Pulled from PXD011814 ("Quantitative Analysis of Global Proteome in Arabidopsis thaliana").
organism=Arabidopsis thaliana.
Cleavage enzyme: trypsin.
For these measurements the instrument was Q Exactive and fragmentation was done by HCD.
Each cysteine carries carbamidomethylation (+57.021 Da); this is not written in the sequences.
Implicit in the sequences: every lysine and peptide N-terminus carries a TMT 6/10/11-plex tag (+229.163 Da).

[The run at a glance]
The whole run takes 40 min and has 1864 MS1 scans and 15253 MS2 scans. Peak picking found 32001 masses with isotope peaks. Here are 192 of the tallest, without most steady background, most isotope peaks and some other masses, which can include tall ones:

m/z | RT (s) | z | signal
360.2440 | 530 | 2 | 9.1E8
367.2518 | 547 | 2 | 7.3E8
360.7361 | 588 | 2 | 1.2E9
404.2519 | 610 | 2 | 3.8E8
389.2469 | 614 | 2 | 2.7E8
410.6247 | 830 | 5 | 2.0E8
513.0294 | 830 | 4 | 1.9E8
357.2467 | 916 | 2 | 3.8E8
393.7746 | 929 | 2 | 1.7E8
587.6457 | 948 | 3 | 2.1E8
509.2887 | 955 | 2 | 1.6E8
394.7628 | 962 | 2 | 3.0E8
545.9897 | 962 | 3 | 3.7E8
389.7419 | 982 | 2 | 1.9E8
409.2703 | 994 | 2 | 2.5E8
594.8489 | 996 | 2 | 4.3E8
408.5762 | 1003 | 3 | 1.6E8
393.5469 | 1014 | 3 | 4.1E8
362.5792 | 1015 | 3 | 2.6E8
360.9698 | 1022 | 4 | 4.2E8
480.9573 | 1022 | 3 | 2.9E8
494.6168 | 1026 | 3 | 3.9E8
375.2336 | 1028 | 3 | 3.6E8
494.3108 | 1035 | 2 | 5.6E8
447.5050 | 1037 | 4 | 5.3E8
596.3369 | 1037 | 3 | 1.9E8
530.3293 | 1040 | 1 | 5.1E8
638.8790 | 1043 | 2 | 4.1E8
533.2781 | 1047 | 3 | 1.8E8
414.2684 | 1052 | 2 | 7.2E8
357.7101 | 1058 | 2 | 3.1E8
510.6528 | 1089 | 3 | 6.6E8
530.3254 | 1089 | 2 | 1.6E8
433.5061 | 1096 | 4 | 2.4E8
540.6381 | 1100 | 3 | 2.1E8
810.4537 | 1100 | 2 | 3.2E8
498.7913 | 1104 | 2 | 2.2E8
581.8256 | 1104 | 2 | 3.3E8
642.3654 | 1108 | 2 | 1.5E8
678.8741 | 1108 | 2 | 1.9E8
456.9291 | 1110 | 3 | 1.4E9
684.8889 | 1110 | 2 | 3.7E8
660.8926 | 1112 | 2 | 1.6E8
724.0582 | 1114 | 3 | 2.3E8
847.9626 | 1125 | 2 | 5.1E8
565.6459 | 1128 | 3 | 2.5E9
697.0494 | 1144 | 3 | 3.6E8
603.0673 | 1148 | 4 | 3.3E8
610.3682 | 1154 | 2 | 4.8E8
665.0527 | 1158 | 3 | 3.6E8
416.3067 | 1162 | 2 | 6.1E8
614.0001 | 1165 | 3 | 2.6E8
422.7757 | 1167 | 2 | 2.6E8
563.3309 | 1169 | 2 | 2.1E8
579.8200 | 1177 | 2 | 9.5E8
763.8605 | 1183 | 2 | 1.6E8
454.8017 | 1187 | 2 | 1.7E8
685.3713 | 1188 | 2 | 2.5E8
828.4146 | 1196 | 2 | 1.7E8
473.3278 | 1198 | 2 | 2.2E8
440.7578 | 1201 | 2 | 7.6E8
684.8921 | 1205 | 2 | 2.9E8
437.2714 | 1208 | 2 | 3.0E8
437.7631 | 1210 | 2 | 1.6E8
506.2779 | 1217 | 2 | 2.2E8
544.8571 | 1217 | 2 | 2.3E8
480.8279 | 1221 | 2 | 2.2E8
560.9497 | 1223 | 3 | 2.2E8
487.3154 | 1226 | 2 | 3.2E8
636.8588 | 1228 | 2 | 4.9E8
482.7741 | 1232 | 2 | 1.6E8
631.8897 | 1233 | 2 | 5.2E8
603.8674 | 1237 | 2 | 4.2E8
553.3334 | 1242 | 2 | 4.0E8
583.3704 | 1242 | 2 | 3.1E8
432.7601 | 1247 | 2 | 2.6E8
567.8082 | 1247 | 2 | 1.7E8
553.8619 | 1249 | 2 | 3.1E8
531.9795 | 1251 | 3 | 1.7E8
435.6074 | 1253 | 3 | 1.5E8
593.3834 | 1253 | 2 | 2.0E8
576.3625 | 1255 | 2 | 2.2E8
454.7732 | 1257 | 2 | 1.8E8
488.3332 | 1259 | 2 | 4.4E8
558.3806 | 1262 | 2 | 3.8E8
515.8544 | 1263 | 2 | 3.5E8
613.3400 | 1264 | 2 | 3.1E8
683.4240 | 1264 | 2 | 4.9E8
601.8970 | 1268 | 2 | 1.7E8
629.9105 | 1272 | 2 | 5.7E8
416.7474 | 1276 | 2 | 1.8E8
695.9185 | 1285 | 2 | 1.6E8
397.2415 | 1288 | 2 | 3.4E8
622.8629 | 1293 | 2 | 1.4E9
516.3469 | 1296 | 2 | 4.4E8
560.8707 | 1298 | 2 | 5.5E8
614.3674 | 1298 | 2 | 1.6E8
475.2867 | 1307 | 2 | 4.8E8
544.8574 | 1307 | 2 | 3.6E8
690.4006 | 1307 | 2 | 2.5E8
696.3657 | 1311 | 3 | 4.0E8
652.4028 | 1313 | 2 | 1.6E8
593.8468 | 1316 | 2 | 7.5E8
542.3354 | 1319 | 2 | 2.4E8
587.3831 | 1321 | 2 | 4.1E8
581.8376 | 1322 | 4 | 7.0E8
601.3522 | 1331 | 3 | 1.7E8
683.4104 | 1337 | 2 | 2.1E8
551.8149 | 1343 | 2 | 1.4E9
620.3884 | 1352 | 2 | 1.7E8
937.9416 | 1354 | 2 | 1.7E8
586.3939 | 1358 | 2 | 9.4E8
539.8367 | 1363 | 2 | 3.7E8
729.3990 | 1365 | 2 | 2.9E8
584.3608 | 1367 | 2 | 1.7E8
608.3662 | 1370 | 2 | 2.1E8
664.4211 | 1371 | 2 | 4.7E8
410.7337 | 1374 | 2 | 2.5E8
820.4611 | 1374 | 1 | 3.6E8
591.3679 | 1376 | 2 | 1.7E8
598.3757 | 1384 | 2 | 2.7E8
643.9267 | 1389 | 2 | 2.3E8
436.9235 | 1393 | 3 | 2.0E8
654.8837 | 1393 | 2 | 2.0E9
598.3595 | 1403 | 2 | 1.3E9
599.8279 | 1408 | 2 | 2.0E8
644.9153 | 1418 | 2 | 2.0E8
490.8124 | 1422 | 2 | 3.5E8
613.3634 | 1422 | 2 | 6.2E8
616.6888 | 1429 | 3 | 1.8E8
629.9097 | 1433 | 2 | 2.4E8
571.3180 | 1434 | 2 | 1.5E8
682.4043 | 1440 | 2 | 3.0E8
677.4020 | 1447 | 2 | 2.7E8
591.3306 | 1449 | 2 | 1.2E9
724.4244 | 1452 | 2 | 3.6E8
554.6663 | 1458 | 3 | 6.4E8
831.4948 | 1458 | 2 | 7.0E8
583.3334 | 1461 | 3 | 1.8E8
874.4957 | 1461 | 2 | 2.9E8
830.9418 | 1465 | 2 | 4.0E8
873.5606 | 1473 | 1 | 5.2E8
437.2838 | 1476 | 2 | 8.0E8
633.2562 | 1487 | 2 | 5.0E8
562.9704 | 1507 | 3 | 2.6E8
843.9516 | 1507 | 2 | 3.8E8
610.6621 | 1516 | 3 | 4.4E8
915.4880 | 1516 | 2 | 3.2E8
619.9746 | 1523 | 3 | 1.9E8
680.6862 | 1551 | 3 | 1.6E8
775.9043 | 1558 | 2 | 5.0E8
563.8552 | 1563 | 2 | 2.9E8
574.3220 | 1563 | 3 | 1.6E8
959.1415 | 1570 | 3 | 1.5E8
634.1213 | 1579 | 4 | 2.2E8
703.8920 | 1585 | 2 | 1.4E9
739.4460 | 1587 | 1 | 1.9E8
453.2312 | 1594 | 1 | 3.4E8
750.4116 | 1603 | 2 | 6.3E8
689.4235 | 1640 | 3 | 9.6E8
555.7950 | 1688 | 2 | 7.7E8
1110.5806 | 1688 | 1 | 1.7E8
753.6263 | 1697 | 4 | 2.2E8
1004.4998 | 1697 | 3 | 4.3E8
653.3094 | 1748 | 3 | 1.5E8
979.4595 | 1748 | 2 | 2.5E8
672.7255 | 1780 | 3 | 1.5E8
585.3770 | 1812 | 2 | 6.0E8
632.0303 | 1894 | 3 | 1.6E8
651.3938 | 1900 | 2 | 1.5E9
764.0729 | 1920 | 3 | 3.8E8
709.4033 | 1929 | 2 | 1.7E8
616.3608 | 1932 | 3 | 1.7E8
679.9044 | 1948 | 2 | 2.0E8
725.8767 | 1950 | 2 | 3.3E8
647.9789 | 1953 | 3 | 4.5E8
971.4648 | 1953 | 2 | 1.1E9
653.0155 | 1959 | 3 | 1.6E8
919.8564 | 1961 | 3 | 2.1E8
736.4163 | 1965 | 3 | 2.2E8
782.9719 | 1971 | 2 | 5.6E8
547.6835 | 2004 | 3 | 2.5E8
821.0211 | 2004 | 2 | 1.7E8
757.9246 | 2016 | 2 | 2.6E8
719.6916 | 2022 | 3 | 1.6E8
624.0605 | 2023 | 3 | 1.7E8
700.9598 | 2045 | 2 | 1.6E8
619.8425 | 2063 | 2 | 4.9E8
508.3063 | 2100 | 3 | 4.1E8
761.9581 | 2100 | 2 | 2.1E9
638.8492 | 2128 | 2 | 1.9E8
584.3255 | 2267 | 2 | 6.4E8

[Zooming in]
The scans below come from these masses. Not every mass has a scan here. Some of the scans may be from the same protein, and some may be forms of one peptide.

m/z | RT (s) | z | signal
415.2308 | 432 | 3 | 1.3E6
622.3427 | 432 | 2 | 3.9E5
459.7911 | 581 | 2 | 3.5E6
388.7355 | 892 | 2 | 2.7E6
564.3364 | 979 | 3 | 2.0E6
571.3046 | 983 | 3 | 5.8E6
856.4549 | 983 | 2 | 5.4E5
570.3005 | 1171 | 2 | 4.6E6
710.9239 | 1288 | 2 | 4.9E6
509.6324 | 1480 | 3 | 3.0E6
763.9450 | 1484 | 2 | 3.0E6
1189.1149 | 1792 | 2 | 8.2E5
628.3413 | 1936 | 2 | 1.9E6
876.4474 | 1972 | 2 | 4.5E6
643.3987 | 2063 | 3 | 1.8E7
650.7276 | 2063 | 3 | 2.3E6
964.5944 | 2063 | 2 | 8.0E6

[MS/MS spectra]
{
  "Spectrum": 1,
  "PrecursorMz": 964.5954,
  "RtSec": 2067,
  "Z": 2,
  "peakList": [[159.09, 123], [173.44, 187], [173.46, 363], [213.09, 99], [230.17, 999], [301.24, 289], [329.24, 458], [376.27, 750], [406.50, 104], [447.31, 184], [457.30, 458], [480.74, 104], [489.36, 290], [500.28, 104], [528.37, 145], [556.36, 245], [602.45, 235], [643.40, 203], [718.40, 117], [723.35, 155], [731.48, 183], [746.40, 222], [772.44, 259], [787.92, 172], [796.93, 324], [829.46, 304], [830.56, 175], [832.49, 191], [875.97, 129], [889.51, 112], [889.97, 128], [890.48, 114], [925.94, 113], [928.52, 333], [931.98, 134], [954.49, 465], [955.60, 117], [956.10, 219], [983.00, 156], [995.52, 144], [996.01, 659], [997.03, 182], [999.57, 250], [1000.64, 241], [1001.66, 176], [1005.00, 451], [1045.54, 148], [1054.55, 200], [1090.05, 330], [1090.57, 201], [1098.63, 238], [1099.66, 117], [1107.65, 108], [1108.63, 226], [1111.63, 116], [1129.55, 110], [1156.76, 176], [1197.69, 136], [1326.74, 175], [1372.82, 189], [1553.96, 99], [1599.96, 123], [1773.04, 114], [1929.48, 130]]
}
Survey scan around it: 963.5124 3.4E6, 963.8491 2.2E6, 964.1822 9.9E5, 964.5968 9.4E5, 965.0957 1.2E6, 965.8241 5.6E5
Peak assignments:
m/z 376.27: y1
m/z 489.36: y2
m/z 602.45: y3
m/z 731.48: y4
m/z 830.56: y5
m/z 1000.64: y7
m/z 1156.76: y9
m/z 1372.82: y11
m/z 1599.96: y13
m/z 329.24: b1
m/z 457.30: b2
m/z 556.36: b3
m/z 643.40: b4
m/z 772.44: b5
m/z 829.46: b6
m/z 928.52: b7
m/z 999.57: b8
m/z 1098.63: b9
m/z 1197.69: b10
m/z 1326.74: b11
m/z 301.24: a1
m/z 528.37: a3
m/z 955.60: prec-H2O++
m/z 956.10: prec-NH3++
m/z 230.17: intact tag
Rank 1: VQVSEGVAVVELLK [0.99]
From: hypothetical protein (AXX17_At5g14380, A0A384L8F9)

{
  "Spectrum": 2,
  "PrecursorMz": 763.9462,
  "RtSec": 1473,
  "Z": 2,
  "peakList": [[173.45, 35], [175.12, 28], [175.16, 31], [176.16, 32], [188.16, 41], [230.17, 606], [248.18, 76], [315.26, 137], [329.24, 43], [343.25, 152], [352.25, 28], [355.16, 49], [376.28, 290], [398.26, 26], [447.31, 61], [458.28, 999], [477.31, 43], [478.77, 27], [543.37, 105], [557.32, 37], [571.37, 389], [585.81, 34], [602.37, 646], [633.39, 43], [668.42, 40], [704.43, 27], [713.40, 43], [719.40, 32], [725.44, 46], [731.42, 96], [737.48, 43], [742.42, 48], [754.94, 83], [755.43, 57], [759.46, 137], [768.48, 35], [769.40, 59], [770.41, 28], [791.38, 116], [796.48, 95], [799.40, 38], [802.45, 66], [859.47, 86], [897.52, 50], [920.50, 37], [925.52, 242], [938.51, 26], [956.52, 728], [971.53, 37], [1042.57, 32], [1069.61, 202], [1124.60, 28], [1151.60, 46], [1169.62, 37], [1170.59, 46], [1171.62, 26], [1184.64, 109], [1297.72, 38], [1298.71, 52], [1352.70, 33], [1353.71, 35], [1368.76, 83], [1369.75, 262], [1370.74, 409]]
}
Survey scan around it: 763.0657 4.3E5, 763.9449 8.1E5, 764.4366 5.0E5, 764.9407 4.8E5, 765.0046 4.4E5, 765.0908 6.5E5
Peak assignments:
m/z 376.28: y1
m/z 602.37: y3
m/z 731.42: y4
m/z 802.45: y5
m/z 859.47: y6
m/z 956.52: y7
m/z 478.77: y7++
m/z 1069.61: y8
m/z 1184.64: y9
m/z 343.25: b1
m/z 458.28: b2
m/z 571.37: b3
m/z 668.42: b4
m/z 725.44: b5
m/z 796.48: b6
m/z 925.52: b7
m/z 1151.60: b9
m/z 713.40: y4-H2O
m/z 938.51: y7-H2O
m/z 315.26: a1
m/z 543.37: a3
m/z 754.94: prec-H2O++
m/z 755.43: prec-NH3++
m/z 355.16: int. PGAE
m/z 230.17: intact tag
Rank 1: IDLPGAEPEK [0.99]
From: Translation factor GUF1 homolog, chloroplastic (At5g08650, Q9FNM5)

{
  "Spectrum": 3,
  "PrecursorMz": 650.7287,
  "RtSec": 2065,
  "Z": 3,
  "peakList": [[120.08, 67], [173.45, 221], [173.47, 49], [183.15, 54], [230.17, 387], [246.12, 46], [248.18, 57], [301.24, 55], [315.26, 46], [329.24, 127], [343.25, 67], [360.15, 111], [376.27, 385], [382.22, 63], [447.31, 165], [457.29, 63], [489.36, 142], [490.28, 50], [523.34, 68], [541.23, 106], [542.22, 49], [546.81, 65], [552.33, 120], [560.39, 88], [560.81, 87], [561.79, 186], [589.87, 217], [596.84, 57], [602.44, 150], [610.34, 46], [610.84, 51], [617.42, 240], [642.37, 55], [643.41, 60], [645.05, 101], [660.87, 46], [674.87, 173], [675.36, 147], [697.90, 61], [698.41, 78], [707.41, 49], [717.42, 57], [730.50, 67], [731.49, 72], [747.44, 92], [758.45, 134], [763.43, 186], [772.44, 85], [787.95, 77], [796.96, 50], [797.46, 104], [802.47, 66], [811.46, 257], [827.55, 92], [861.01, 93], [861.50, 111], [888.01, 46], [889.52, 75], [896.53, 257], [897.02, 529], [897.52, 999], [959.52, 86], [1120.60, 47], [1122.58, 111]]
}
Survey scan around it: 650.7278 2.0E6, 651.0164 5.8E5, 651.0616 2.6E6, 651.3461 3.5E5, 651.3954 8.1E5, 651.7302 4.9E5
Peak assignments: -
Rank 1: unidentified

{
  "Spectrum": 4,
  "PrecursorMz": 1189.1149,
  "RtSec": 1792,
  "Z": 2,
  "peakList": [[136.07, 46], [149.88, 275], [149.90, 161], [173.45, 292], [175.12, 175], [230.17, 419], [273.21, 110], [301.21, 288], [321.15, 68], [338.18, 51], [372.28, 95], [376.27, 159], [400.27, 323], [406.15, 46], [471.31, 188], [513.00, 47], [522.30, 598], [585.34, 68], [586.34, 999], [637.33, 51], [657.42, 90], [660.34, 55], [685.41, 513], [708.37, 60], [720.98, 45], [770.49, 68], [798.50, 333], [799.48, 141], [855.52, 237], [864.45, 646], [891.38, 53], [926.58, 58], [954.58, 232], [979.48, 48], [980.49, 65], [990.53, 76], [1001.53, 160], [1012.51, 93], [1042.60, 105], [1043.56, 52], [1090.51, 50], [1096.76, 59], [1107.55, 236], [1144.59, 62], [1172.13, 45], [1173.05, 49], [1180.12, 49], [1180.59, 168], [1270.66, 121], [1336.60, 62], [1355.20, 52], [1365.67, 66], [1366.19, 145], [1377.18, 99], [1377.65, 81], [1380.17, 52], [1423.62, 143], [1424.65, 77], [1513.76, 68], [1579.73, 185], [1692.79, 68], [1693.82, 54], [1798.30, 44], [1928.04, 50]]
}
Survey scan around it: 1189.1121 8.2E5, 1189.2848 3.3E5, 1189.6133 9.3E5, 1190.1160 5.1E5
Peak assignments:
m/z 175.12: y1
m/z 338.18: y2
m/z 522.30: y4
m/z 637.33: y5
m/z 708.37: y6
m/z 864.45: y8
m/z 979.48: y9
m/z 1107.55: y10
m/z 1336.60: y12
m/z 1423.62: y13
m/z 1579.73: y15
m/z 1692.79: y16
m/z 301.21: b1
m/z 400.27: b2
m/z 471.31: b3
m/z 586.34: b4
m/z 685.41: b5
m/z 798.50: b6
m/z 855.52: b7
m/z 954.58: b8
m/z 1270.66: b11
m/z 1513.76: b13
m/z 321.15: y2-NH3
m/z 1090.51: y10-NH3
m/z 980.49: y19-H2O++
m/z 273.21: a1
m/z 372.28: a2
m/z 926.58: a8
m/z 1180.12: prec-H2O++
m/z 1180.59: prec-NH3++
m/z 136.07: imm(Y)
m/z 230.17: intact tag
Rank 1: AVADVIGVSNDQDGVADAIYR [0.99]
From: Endoribonuclease YBEY, chloroplastic (YBEY, Q8L5Z4)

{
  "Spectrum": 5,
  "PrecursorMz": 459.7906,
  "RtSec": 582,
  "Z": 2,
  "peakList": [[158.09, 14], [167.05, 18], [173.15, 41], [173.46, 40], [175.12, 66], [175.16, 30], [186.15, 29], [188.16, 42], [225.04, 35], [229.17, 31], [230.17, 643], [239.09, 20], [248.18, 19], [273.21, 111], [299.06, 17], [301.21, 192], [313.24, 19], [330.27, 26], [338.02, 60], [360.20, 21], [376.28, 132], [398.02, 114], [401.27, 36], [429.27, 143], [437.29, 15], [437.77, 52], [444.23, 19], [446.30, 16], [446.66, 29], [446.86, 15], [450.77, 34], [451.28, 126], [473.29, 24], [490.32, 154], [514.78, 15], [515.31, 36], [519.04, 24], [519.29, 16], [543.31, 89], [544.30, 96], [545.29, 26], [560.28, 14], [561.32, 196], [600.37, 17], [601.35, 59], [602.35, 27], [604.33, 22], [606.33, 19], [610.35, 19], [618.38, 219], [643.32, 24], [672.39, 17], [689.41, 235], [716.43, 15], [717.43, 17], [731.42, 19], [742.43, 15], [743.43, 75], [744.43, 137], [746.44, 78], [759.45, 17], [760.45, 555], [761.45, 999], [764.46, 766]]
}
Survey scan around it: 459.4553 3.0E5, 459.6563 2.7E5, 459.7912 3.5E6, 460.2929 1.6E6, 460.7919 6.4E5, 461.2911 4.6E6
Peak assignments: -
Rank 1: no confident match

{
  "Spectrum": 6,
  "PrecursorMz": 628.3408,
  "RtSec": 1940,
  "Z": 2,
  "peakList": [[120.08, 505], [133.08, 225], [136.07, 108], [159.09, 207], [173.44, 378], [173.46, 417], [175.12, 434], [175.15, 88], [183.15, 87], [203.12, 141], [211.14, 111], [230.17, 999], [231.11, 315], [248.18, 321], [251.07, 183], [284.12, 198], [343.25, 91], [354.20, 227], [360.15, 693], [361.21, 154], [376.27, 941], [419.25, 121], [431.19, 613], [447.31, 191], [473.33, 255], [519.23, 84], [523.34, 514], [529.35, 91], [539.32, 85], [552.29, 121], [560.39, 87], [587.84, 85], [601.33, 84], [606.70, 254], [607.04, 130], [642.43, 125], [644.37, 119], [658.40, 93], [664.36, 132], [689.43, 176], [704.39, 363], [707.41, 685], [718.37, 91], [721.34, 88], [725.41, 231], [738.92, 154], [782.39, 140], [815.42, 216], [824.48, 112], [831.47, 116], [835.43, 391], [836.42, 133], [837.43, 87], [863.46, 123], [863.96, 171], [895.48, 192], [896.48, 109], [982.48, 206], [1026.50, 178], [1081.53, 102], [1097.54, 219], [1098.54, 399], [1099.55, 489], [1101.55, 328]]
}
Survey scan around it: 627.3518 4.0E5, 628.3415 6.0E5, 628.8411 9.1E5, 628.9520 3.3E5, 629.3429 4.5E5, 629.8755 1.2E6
Peak assignments:
m/z 175.12: y1
m/z 552.29: y4
m/z 782.39: y6
m/z 895.48: y7
m/z 361.21: b1
m/z 704.39: b4
m/z 835.43: b5
m/z 982.48: b6
m/z 120.08: imm(F)
m/z 230.17: intact tag
Rank 1: MLTEMFVR [0.99]
From: Protein FIP2 (FIP2, O23550)

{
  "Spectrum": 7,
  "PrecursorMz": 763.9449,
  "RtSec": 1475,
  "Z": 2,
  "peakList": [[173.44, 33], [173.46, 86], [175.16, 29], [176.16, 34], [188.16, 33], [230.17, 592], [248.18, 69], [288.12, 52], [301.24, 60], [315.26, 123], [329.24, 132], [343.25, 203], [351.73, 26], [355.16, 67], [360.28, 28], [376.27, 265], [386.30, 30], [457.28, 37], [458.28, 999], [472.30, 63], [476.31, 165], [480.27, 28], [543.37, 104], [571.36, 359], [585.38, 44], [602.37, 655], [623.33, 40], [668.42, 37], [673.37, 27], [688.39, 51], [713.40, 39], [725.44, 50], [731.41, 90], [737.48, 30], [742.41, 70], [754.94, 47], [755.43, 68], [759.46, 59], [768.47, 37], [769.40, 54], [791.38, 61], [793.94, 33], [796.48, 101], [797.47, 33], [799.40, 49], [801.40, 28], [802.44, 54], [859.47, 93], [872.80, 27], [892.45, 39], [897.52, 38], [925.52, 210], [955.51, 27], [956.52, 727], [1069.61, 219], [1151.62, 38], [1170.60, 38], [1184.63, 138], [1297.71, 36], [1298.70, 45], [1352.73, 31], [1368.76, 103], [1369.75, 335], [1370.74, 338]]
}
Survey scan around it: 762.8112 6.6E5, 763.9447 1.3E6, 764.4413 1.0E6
The same precursor as scan 2 and at about the same time. The peaks in common include scan 2's b9, y1, y3, y4, y6, y7, y8 and y9.
Peak assignments:
m/z 376.27: y1
m/z 602.37: y3
m/z 731.41: y4
m/z 859.47: y6
m/z 956.52: y7
m/z 1069.61: y8
m/z 1184.63: y9
m/z 343.25: b1
m/z 458.28: b2
m/z 571.36: b3
m/z 668.42: b4
m/z 725.44: b5
m/z 796.48: b6
m/z 925.52: b7
m/z 1151.62: b9
m/z 713.40: y4-H2O
m/z 315.26: a1
m/z 543.37: a3
m/z 897.52: a7
m/z 754.94: prec-H2O++
m/z 755.43: prec-NH3++
m/z 355.16: int. PGAE
m/z 230.17: intact tag
Rank 1: IDLPGAEPEK [0.99]
From: Translation factor GUF1 homolog, chloroplastic (At5g08650, Q9FNM5)

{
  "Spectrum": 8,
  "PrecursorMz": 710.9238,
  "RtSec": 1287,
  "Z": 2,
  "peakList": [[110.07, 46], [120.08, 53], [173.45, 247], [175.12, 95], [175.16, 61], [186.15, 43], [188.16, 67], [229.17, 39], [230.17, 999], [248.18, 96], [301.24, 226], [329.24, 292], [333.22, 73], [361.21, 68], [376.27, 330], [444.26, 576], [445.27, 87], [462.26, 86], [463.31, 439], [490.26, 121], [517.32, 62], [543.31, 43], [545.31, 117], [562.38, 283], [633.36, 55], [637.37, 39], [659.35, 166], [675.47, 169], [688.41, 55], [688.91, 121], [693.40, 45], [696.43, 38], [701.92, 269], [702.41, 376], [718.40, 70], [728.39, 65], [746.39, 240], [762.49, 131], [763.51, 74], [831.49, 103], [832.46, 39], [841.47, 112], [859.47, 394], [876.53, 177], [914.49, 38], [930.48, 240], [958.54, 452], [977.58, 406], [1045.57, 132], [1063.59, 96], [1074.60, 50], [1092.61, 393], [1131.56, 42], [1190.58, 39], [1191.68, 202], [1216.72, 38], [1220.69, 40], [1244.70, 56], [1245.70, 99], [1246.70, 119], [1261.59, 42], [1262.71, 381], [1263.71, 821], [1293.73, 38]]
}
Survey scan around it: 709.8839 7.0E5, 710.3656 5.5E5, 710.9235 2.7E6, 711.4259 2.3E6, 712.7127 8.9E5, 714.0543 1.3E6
Peak assignments:
m/z 376.27: y1
m/z 463.31: y2
m/z 562.38: y3
m/z 675.47: y4
m/z 762.49: y5
m/z 876.53: y6
m/z 977.58: y7
m/z 1092.61: y8
m/z 329.24: b1
m/z 444.26: b2
m/z 545.31: b3
m/z 659.35: b4
m/z 746.39: b5
m/z 859.47: b6
m/z 958.54: b7
m/z 1045.57: b8
m/z 1074.60: y8-H2O
m/z 841.47: b6-H2O
m/z 301.24: a1
m/z 517.32: a3
m/z 701.92: prec-H2O++
m/z 702.41: prec-NH3++
m/z 230.17: intact tag
Rank 1: VDTNSLVSK [0.99]
From: Non-lysosomal glucosylceramidase (C24_LOCUS17486, A0A5S9XRL0)

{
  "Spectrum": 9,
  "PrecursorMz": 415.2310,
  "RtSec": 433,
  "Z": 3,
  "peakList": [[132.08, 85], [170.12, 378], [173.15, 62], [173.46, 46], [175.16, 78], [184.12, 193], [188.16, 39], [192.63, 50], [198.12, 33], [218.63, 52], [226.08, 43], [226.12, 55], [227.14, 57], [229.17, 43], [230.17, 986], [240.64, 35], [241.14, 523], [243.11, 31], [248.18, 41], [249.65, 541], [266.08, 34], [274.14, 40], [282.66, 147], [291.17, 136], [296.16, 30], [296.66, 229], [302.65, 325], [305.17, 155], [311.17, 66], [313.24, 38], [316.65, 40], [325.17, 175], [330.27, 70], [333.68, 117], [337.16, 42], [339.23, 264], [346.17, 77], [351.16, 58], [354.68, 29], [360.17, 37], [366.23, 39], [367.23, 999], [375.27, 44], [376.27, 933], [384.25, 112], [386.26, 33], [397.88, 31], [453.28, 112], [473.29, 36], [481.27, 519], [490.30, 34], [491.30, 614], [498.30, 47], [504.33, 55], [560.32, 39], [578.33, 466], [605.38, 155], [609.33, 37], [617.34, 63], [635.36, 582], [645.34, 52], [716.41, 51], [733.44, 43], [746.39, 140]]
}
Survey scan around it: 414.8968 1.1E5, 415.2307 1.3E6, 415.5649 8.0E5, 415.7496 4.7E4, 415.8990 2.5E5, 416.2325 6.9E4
Peak assignments:
m/z 376.27: y1
m/z 491.30: y2
m/z 578.33: y3
m/z 635.36: y4
m/z 367.23: b1
m/z 184.12: b1++
m/z 481.27: b2
m/z 241.14: b2++
m/z 609.33: b3
m/z 305.17: b3++
m/z 333.68: b4++
m/z 473.29: y2-H2O
m/z 560.32: y3-H2O
m/z 617.34: y4-H2O
m/z 746.39: y5-NH3
m/z 296.16: b3-H2O++
m/z 296.66: b3-NH3++
m/z 325.17: b4-NH3++
m/z 339.23: a1
m/z 453.28: a2
m/z 243.11: int. NQ
m/z 230.17: intact tag
Rank 1: HNQGSDK [0.99]
From: Serine carboxypeptidase-like 29 (SCPL29, Q949Q7)

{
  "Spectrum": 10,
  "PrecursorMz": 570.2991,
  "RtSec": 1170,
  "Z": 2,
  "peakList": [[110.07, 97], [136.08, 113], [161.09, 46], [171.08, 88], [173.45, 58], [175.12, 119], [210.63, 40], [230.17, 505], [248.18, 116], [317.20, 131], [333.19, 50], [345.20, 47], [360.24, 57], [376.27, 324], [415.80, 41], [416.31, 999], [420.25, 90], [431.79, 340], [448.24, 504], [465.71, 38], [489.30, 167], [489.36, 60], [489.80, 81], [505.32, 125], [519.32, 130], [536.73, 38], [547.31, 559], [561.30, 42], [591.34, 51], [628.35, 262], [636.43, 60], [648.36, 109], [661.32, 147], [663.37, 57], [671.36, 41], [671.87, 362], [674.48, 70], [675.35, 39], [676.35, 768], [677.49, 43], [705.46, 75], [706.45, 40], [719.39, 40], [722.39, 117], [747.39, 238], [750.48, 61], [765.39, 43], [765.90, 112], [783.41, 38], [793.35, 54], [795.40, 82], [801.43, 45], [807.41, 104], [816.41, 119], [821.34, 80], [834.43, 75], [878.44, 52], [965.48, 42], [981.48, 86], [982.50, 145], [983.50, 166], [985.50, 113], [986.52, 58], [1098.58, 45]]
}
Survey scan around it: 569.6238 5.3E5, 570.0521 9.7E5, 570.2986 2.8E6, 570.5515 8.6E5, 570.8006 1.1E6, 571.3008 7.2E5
Peak assignments:
m/z 175.12: y1
m/z 333.19: y3
m/z 795.40: y7
m/z 345.20: b1
m/z 591.34: b3
m/z 807.41: b5
m/z 878.44: b6
m/z 965.48: b7
m/z 317.20: a1
m/z 561.30: prec-H2O++
m/z 230.17: intact tag
Rank 1: DVFSEASR [0.50]
From: Protein misato homolog 1 (At4g37190, A0A654FWA6), if the peptide is right

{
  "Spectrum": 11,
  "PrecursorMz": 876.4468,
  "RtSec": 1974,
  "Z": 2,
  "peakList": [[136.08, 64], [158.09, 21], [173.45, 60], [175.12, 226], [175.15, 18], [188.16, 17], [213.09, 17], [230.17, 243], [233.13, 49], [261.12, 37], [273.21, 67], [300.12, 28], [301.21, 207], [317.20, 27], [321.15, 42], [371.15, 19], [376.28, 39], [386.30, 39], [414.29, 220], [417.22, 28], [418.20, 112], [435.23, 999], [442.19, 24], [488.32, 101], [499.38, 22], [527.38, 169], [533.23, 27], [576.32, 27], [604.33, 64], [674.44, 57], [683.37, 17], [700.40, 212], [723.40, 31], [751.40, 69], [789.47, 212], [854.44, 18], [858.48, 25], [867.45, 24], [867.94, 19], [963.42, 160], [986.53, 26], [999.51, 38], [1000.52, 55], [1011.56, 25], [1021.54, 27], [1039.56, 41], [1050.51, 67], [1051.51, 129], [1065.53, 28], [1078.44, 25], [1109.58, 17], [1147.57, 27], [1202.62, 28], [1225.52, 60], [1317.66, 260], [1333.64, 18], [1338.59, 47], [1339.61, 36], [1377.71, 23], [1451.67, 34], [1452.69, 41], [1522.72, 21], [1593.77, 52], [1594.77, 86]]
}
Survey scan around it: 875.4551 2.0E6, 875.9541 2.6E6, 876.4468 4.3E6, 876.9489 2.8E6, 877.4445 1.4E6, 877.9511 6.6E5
Peak assignments:
m/z 175.12: y1
m/z 435.23: y3
m/z 963.42: y7
m/z 1078.44: y8
m/z 1225.52: y9
m/z 1338.59: y10
m/z 1451.67: y11
m/z 301.21: b1
m/z 414.29: b2
m/z 527.38: b3
m/z 674.44: b4
m/z 789.47: b5
m/z 1039.56: b7
m/z 1202.62: b8
m/z 1317.66: b9
m/z 158.09: y1-NH3
m/z 321.15: y2-NH3
m/z 417.22: y3-H2O
m/z 533.23: y4-NH3
m/z 273.21: a1
m/z 386.30: a2
m/z 499.38: a3
m/z 213.09: int. DP
m/z 233.13: int. PY-CO
m/z 261.12: int. PY
m/z 136.08: imm(Y)
m/z 230.17: intact tag
Rank 1: ALIFDSYYDPYR [0.99]
From: Translation factor GUF1 homolog, chloroplastic (At5g08650, Q9FNM5)

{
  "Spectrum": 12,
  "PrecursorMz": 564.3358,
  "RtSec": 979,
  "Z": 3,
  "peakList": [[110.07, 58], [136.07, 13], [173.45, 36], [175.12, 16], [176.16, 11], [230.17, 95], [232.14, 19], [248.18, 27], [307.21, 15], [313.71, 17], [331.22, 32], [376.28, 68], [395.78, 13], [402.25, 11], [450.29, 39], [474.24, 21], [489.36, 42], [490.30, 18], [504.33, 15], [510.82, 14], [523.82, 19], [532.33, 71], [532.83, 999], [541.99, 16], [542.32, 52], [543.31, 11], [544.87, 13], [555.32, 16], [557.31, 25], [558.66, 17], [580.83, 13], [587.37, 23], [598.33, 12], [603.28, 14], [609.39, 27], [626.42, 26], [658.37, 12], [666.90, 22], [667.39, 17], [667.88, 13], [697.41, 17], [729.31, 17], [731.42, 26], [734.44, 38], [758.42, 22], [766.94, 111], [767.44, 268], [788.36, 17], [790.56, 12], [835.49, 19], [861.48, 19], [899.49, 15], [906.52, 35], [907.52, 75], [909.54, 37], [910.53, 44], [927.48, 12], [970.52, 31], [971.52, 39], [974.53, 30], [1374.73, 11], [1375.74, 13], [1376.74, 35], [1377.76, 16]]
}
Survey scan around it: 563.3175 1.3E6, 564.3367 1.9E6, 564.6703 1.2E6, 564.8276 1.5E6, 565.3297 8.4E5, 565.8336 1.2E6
Peak assignments:
m/z 376.28: y1
m/z 790.56: y3
m/z 395.78: y3++
m/z 544.87: y6++
m/z 609.39: y7++
m/z 666.90: y8++
m/z 474.24: b2
m/z 603.28: b3
m/z 788.36: b5
m/z 658.37: b8++
m/z 331.22: a1
m/z 558.66: prec-NH3+++
m/z 230.17: intact tag
Rank 1: EDEANLGKK [0.90]
From: DEAD-box ATP-dependent RNA helicase 39 (RH39, Q56X76)

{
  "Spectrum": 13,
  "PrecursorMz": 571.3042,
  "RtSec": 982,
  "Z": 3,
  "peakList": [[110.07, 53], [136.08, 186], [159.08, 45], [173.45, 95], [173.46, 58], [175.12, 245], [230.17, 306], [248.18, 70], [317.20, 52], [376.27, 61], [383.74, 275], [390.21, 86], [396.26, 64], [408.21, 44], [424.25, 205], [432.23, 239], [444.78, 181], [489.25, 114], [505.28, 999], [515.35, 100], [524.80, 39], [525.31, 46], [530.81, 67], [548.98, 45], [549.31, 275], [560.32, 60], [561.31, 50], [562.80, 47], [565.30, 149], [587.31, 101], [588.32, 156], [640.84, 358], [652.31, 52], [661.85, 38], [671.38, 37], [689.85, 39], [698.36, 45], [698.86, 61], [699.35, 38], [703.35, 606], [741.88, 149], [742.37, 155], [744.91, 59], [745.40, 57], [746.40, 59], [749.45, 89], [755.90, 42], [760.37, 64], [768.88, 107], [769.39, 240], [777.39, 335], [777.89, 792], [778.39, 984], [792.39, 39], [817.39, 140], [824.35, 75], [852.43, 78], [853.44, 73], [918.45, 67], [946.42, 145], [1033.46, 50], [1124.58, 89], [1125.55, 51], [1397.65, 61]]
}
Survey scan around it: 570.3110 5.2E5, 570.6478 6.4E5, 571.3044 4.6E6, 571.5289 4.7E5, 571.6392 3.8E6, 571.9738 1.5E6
Peak assignments:
m/z 175.12: y1
m/z 383.74: y4++
m/z 505.28: y7++
m/z 1124.58: y8
m/z 562.80: y8++
m/z 640.84: y10++
m/z 698.36: y11++
m/z 317.20: b1
m/z 432.23: b2
m/z 489.25: b3
m/z 588.32: b4
m/z 703.35: b5
m/z 760.37: b6
m/z 817.39: b7
m/z 946.42: b8
m/z 1033.46: b9
m/z 769.39: b11++
m/z 515.35: y2-NH3
m/z 749.45: y4-NH3
m/z 689.85: y11-NH3++
m/z 560.32: a4
m/z 565.30: prec-H2O+++
m/z 230.17: intact tag
m/z 698.86: y11++ isotope
Rank 1: SDGVDGGESFKR [0.99]
From: Polyadenylate-binding protein-interacting protein 11 (CID11, Q9LPI5)

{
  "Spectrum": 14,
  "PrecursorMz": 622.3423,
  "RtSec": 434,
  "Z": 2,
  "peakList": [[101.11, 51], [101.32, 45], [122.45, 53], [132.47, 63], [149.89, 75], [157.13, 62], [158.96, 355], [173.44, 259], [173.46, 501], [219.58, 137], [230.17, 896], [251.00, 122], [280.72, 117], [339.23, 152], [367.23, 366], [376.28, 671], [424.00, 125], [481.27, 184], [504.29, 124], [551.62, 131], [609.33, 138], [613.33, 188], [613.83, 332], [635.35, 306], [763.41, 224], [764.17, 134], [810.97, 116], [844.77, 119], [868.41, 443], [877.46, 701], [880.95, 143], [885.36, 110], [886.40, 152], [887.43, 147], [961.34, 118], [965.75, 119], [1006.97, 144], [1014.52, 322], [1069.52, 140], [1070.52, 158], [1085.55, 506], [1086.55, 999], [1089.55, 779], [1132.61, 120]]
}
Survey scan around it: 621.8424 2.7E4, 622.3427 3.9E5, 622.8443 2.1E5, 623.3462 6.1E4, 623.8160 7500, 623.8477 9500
The same neutral mass as scan 9, at another charge and at about the same time. Shared peaks include scan 9's b1, b2, b3, y1 and y4.
Peak assignments:
m/z 376.28: y1
m/z 635.35: y4
m/z 763.41: y5
m/z 877.46: y6
m/z 367.23: b1
m/z 481.27: b2
m/z 609.33: b3
m/z 868.41: b6
m/z 339.23: a1
m/z 613.33: prec-H2O++
m/z 613.83: prec-NH3++
m/z 230.17: intact tag
Rank 1: HNQGSDK [0.90]
From: Serine carboxypeptidase-like 29 (SCPL29, Q949Q7)

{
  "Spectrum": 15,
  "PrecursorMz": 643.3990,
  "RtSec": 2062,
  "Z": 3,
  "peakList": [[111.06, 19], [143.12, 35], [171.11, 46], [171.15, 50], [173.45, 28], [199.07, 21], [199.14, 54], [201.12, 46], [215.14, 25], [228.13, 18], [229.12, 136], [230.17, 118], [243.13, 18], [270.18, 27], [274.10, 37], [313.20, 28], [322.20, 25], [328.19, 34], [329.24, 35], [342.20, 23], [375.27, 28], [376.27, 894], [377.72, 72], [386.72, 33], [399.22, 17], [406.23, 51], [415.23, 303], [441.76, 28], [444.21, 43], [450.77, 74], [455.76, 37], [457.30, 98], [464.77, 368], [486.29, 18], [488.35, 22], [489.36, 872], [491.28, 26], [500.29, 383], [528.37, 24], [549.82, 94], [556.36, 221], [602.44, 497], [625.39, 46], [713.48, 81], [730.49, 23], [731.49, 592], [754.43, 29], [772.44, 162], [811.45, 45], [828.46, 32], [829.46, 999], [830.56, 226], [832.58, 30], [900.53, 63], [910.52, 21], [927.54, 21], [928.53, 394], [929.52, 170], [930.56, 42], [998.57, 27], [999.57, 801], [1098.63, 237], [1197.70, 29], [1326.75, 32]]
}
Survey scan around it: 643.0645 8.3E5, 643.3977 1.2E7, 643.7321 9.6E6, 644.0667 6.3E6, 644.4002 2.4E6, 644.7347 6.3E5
Same neutral mass as scan 1, in a different charge state and at about the same time. Recurring here: scan 1's b9, b10, b11, y1, y2, y3, y4 and y5.
Peak assignments:
m/z 376.27: y1
m/z 489.36: y2
m/z 602.44: y3
m/z 731.49: y4
m/z 830.56: y5
m/z 329.24: b1
m/z 457.30: b2
m/z 556.36: b3
m/z 772.44: b5
m/z 829.46: b6
m/z 928.53: b7
m/z 999.57: b8
m/z 1098.63: b9
m/z 1197.70: b10
m/z 1326.75: b11
m/z 713.48: y4-H2O
m/z 625.39: b4-H2O
m/z 754.43: b5-H2O
m/z 811.45: b6-H2O
m/z 910.52: b7-H2O
m/z 528.37: a3
m/z 900.53: a7
m/z 143.12: int. VA-CO
m/z 171.11: int. VA
m/z 171.15: int. VV-CO
m/z 199.14: int. VV
m/z 201.12: int. VE-CO
m/z 215.14: int. EL-CO
m/z 228.13: int. QV
m/z 229.12: int. VE
m/z 243.13: int. EL
m/z 270.18: int. VAV
m/z 274.10: int. SEG
m/z 328.19: int. VVE
m/z 342.20: int. VEL
m/z 399.22: int. AVVE
m/z 444.21: int. QVSE
m/z 230.17: intact tag
Rank 1: VQVSEGVAVVELLK [0.99]
From: hypothetical protein (AXX17_At5g14380, A0A384L8F9)

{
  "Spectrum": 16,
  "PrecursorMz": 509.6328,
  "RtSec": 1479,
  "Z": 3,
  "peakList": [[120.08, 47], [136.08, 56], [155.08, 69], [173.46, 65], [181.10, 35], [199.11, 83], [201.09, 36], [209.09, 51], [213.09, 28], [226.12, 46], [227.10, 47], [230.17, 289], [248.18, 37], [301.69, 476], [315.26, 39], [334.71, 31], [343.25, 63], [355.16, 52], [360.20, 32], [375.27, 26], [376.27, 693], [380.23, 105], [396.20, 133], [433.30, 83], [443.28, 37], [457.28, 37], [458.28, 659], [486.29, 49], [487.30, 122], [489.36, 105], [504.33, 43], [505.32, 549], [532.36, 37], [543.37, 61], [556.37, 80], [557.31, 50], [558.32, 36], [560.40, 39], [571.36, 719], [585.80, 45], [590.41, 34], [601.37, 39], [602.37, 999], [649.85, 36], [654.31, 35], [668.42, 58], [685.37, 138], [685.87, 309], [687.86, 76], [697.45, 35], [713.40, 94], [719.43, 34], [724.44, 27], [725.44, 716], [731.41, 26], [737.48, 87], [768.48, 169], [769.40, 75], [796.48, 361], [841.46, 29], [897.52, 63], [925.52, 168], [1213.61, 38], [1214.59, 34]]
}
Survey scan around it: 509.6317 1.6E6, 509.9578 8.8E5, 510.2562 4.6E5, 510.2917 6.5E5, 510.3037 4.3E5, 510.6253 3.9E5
Same neutral mass as scan 2, in a different charge state and at about the same time. Shared peaks include that scan's b3, b4, b5, b6, b7, y1, y3 and y4.
Peak assignments:
m/z 376.27: y1
m/z 505.32: y2
m/z 602.37: y3
m/z 301.69: y3++
m/z 731.41: y4
m/z 343.25: b1
m/z 458.28: b2
m/z 571.36: b3
m/z 668.42: b4
m/z 725.44: b5
m/z 796.48: b6
m/z 925.52: b7
m/z 487.30: y2-H2O
m/z 713.40: y4-H2O
m/z 841.46: y6-H2O
m/z 315.26: a1
m/z 543.37: a3
m/z 768.48: a6
m/z 897.52: a7
m/z 155.08: int. PG
m/z 199.11: int. EP-CO
m/z 201.09: int. AE
m/z 209.09: int. EP-H2O
m/z 226.12: int. PGA
m/z 227.10: int. EP
m/z 355.16: int. PGAE
m/z 230.17: intact tag
Rank 1: IDLPGAEPEK [0.99]
From: Translation factor GUF1 homolog, chloroplastic (At5g08650, Q9FNM5)

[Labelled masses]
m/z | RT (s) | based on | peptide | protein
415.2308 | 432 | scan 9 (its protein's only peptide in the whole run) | HNQGSDK | SCPL29 (rests on one peptide)
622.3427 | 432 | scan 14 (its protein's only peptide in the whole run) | HNQGSDK | SCPL29 (rests on one peptide)
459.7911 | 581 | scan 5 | unknown | -
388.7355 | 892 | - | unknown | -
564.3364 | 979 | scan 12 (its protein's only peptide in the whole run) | EDEANLGKK | RH39 (rests on one peptide)
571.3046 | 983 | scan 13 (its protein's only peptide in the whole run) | SDGVDGGESFKR | CID11 (rests on one peptide)
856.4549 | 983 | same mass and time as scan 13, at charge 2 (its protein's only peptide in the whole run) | SDGVDGGESFKR | CID11 (rests on one peptide)
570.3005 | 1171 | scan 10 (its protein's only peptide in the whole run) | DVFSEASR (only a guess) | Protein misato homolog 1 (A0A654FWA6), if the peptide is right (rests on one peptide)
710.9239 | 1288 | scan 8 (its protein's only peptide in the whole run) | VDTNSLVSK | Non-lysosomal glucosylceramidase (A0A5S9XRL0) (rests on one peptide)
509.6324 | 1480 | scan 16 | IDLPGAEPEK | At5g08650
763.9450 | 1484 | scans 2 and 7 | IDLPGAEPEK | At5g08650
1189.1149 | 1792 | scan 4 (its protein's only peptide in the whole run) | AVADVIGVSNDQDGVADAIYR | YBEY (rests on one peptide)
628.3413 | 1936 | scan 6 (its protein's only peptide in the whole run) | MLTEMFVR | FIP2 (rests on one peptide)
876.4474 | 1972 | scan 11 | ALIFDSYYDPYR | At5g08650
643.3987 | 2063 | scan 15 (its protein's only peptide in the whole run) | VQVSEGVAVVELLK | hypothetical protein (A0A384L8F9) (rests on one peptide)
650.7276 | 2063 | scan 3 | unknown | -
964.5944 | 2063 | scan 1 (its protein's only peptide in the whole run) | VQVSEGVAVVELLK | hypothetical protein (A0A384L8F9) (rests on one peptide)

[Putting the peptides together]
- Scans 2, 7, 11 and 16: 2 peptides of Translation factor GUF1 homolog, chloroplastic (At5g08650, Q9FNM5). These scans cover residues 214-223 and 274-285 of its 681 residues.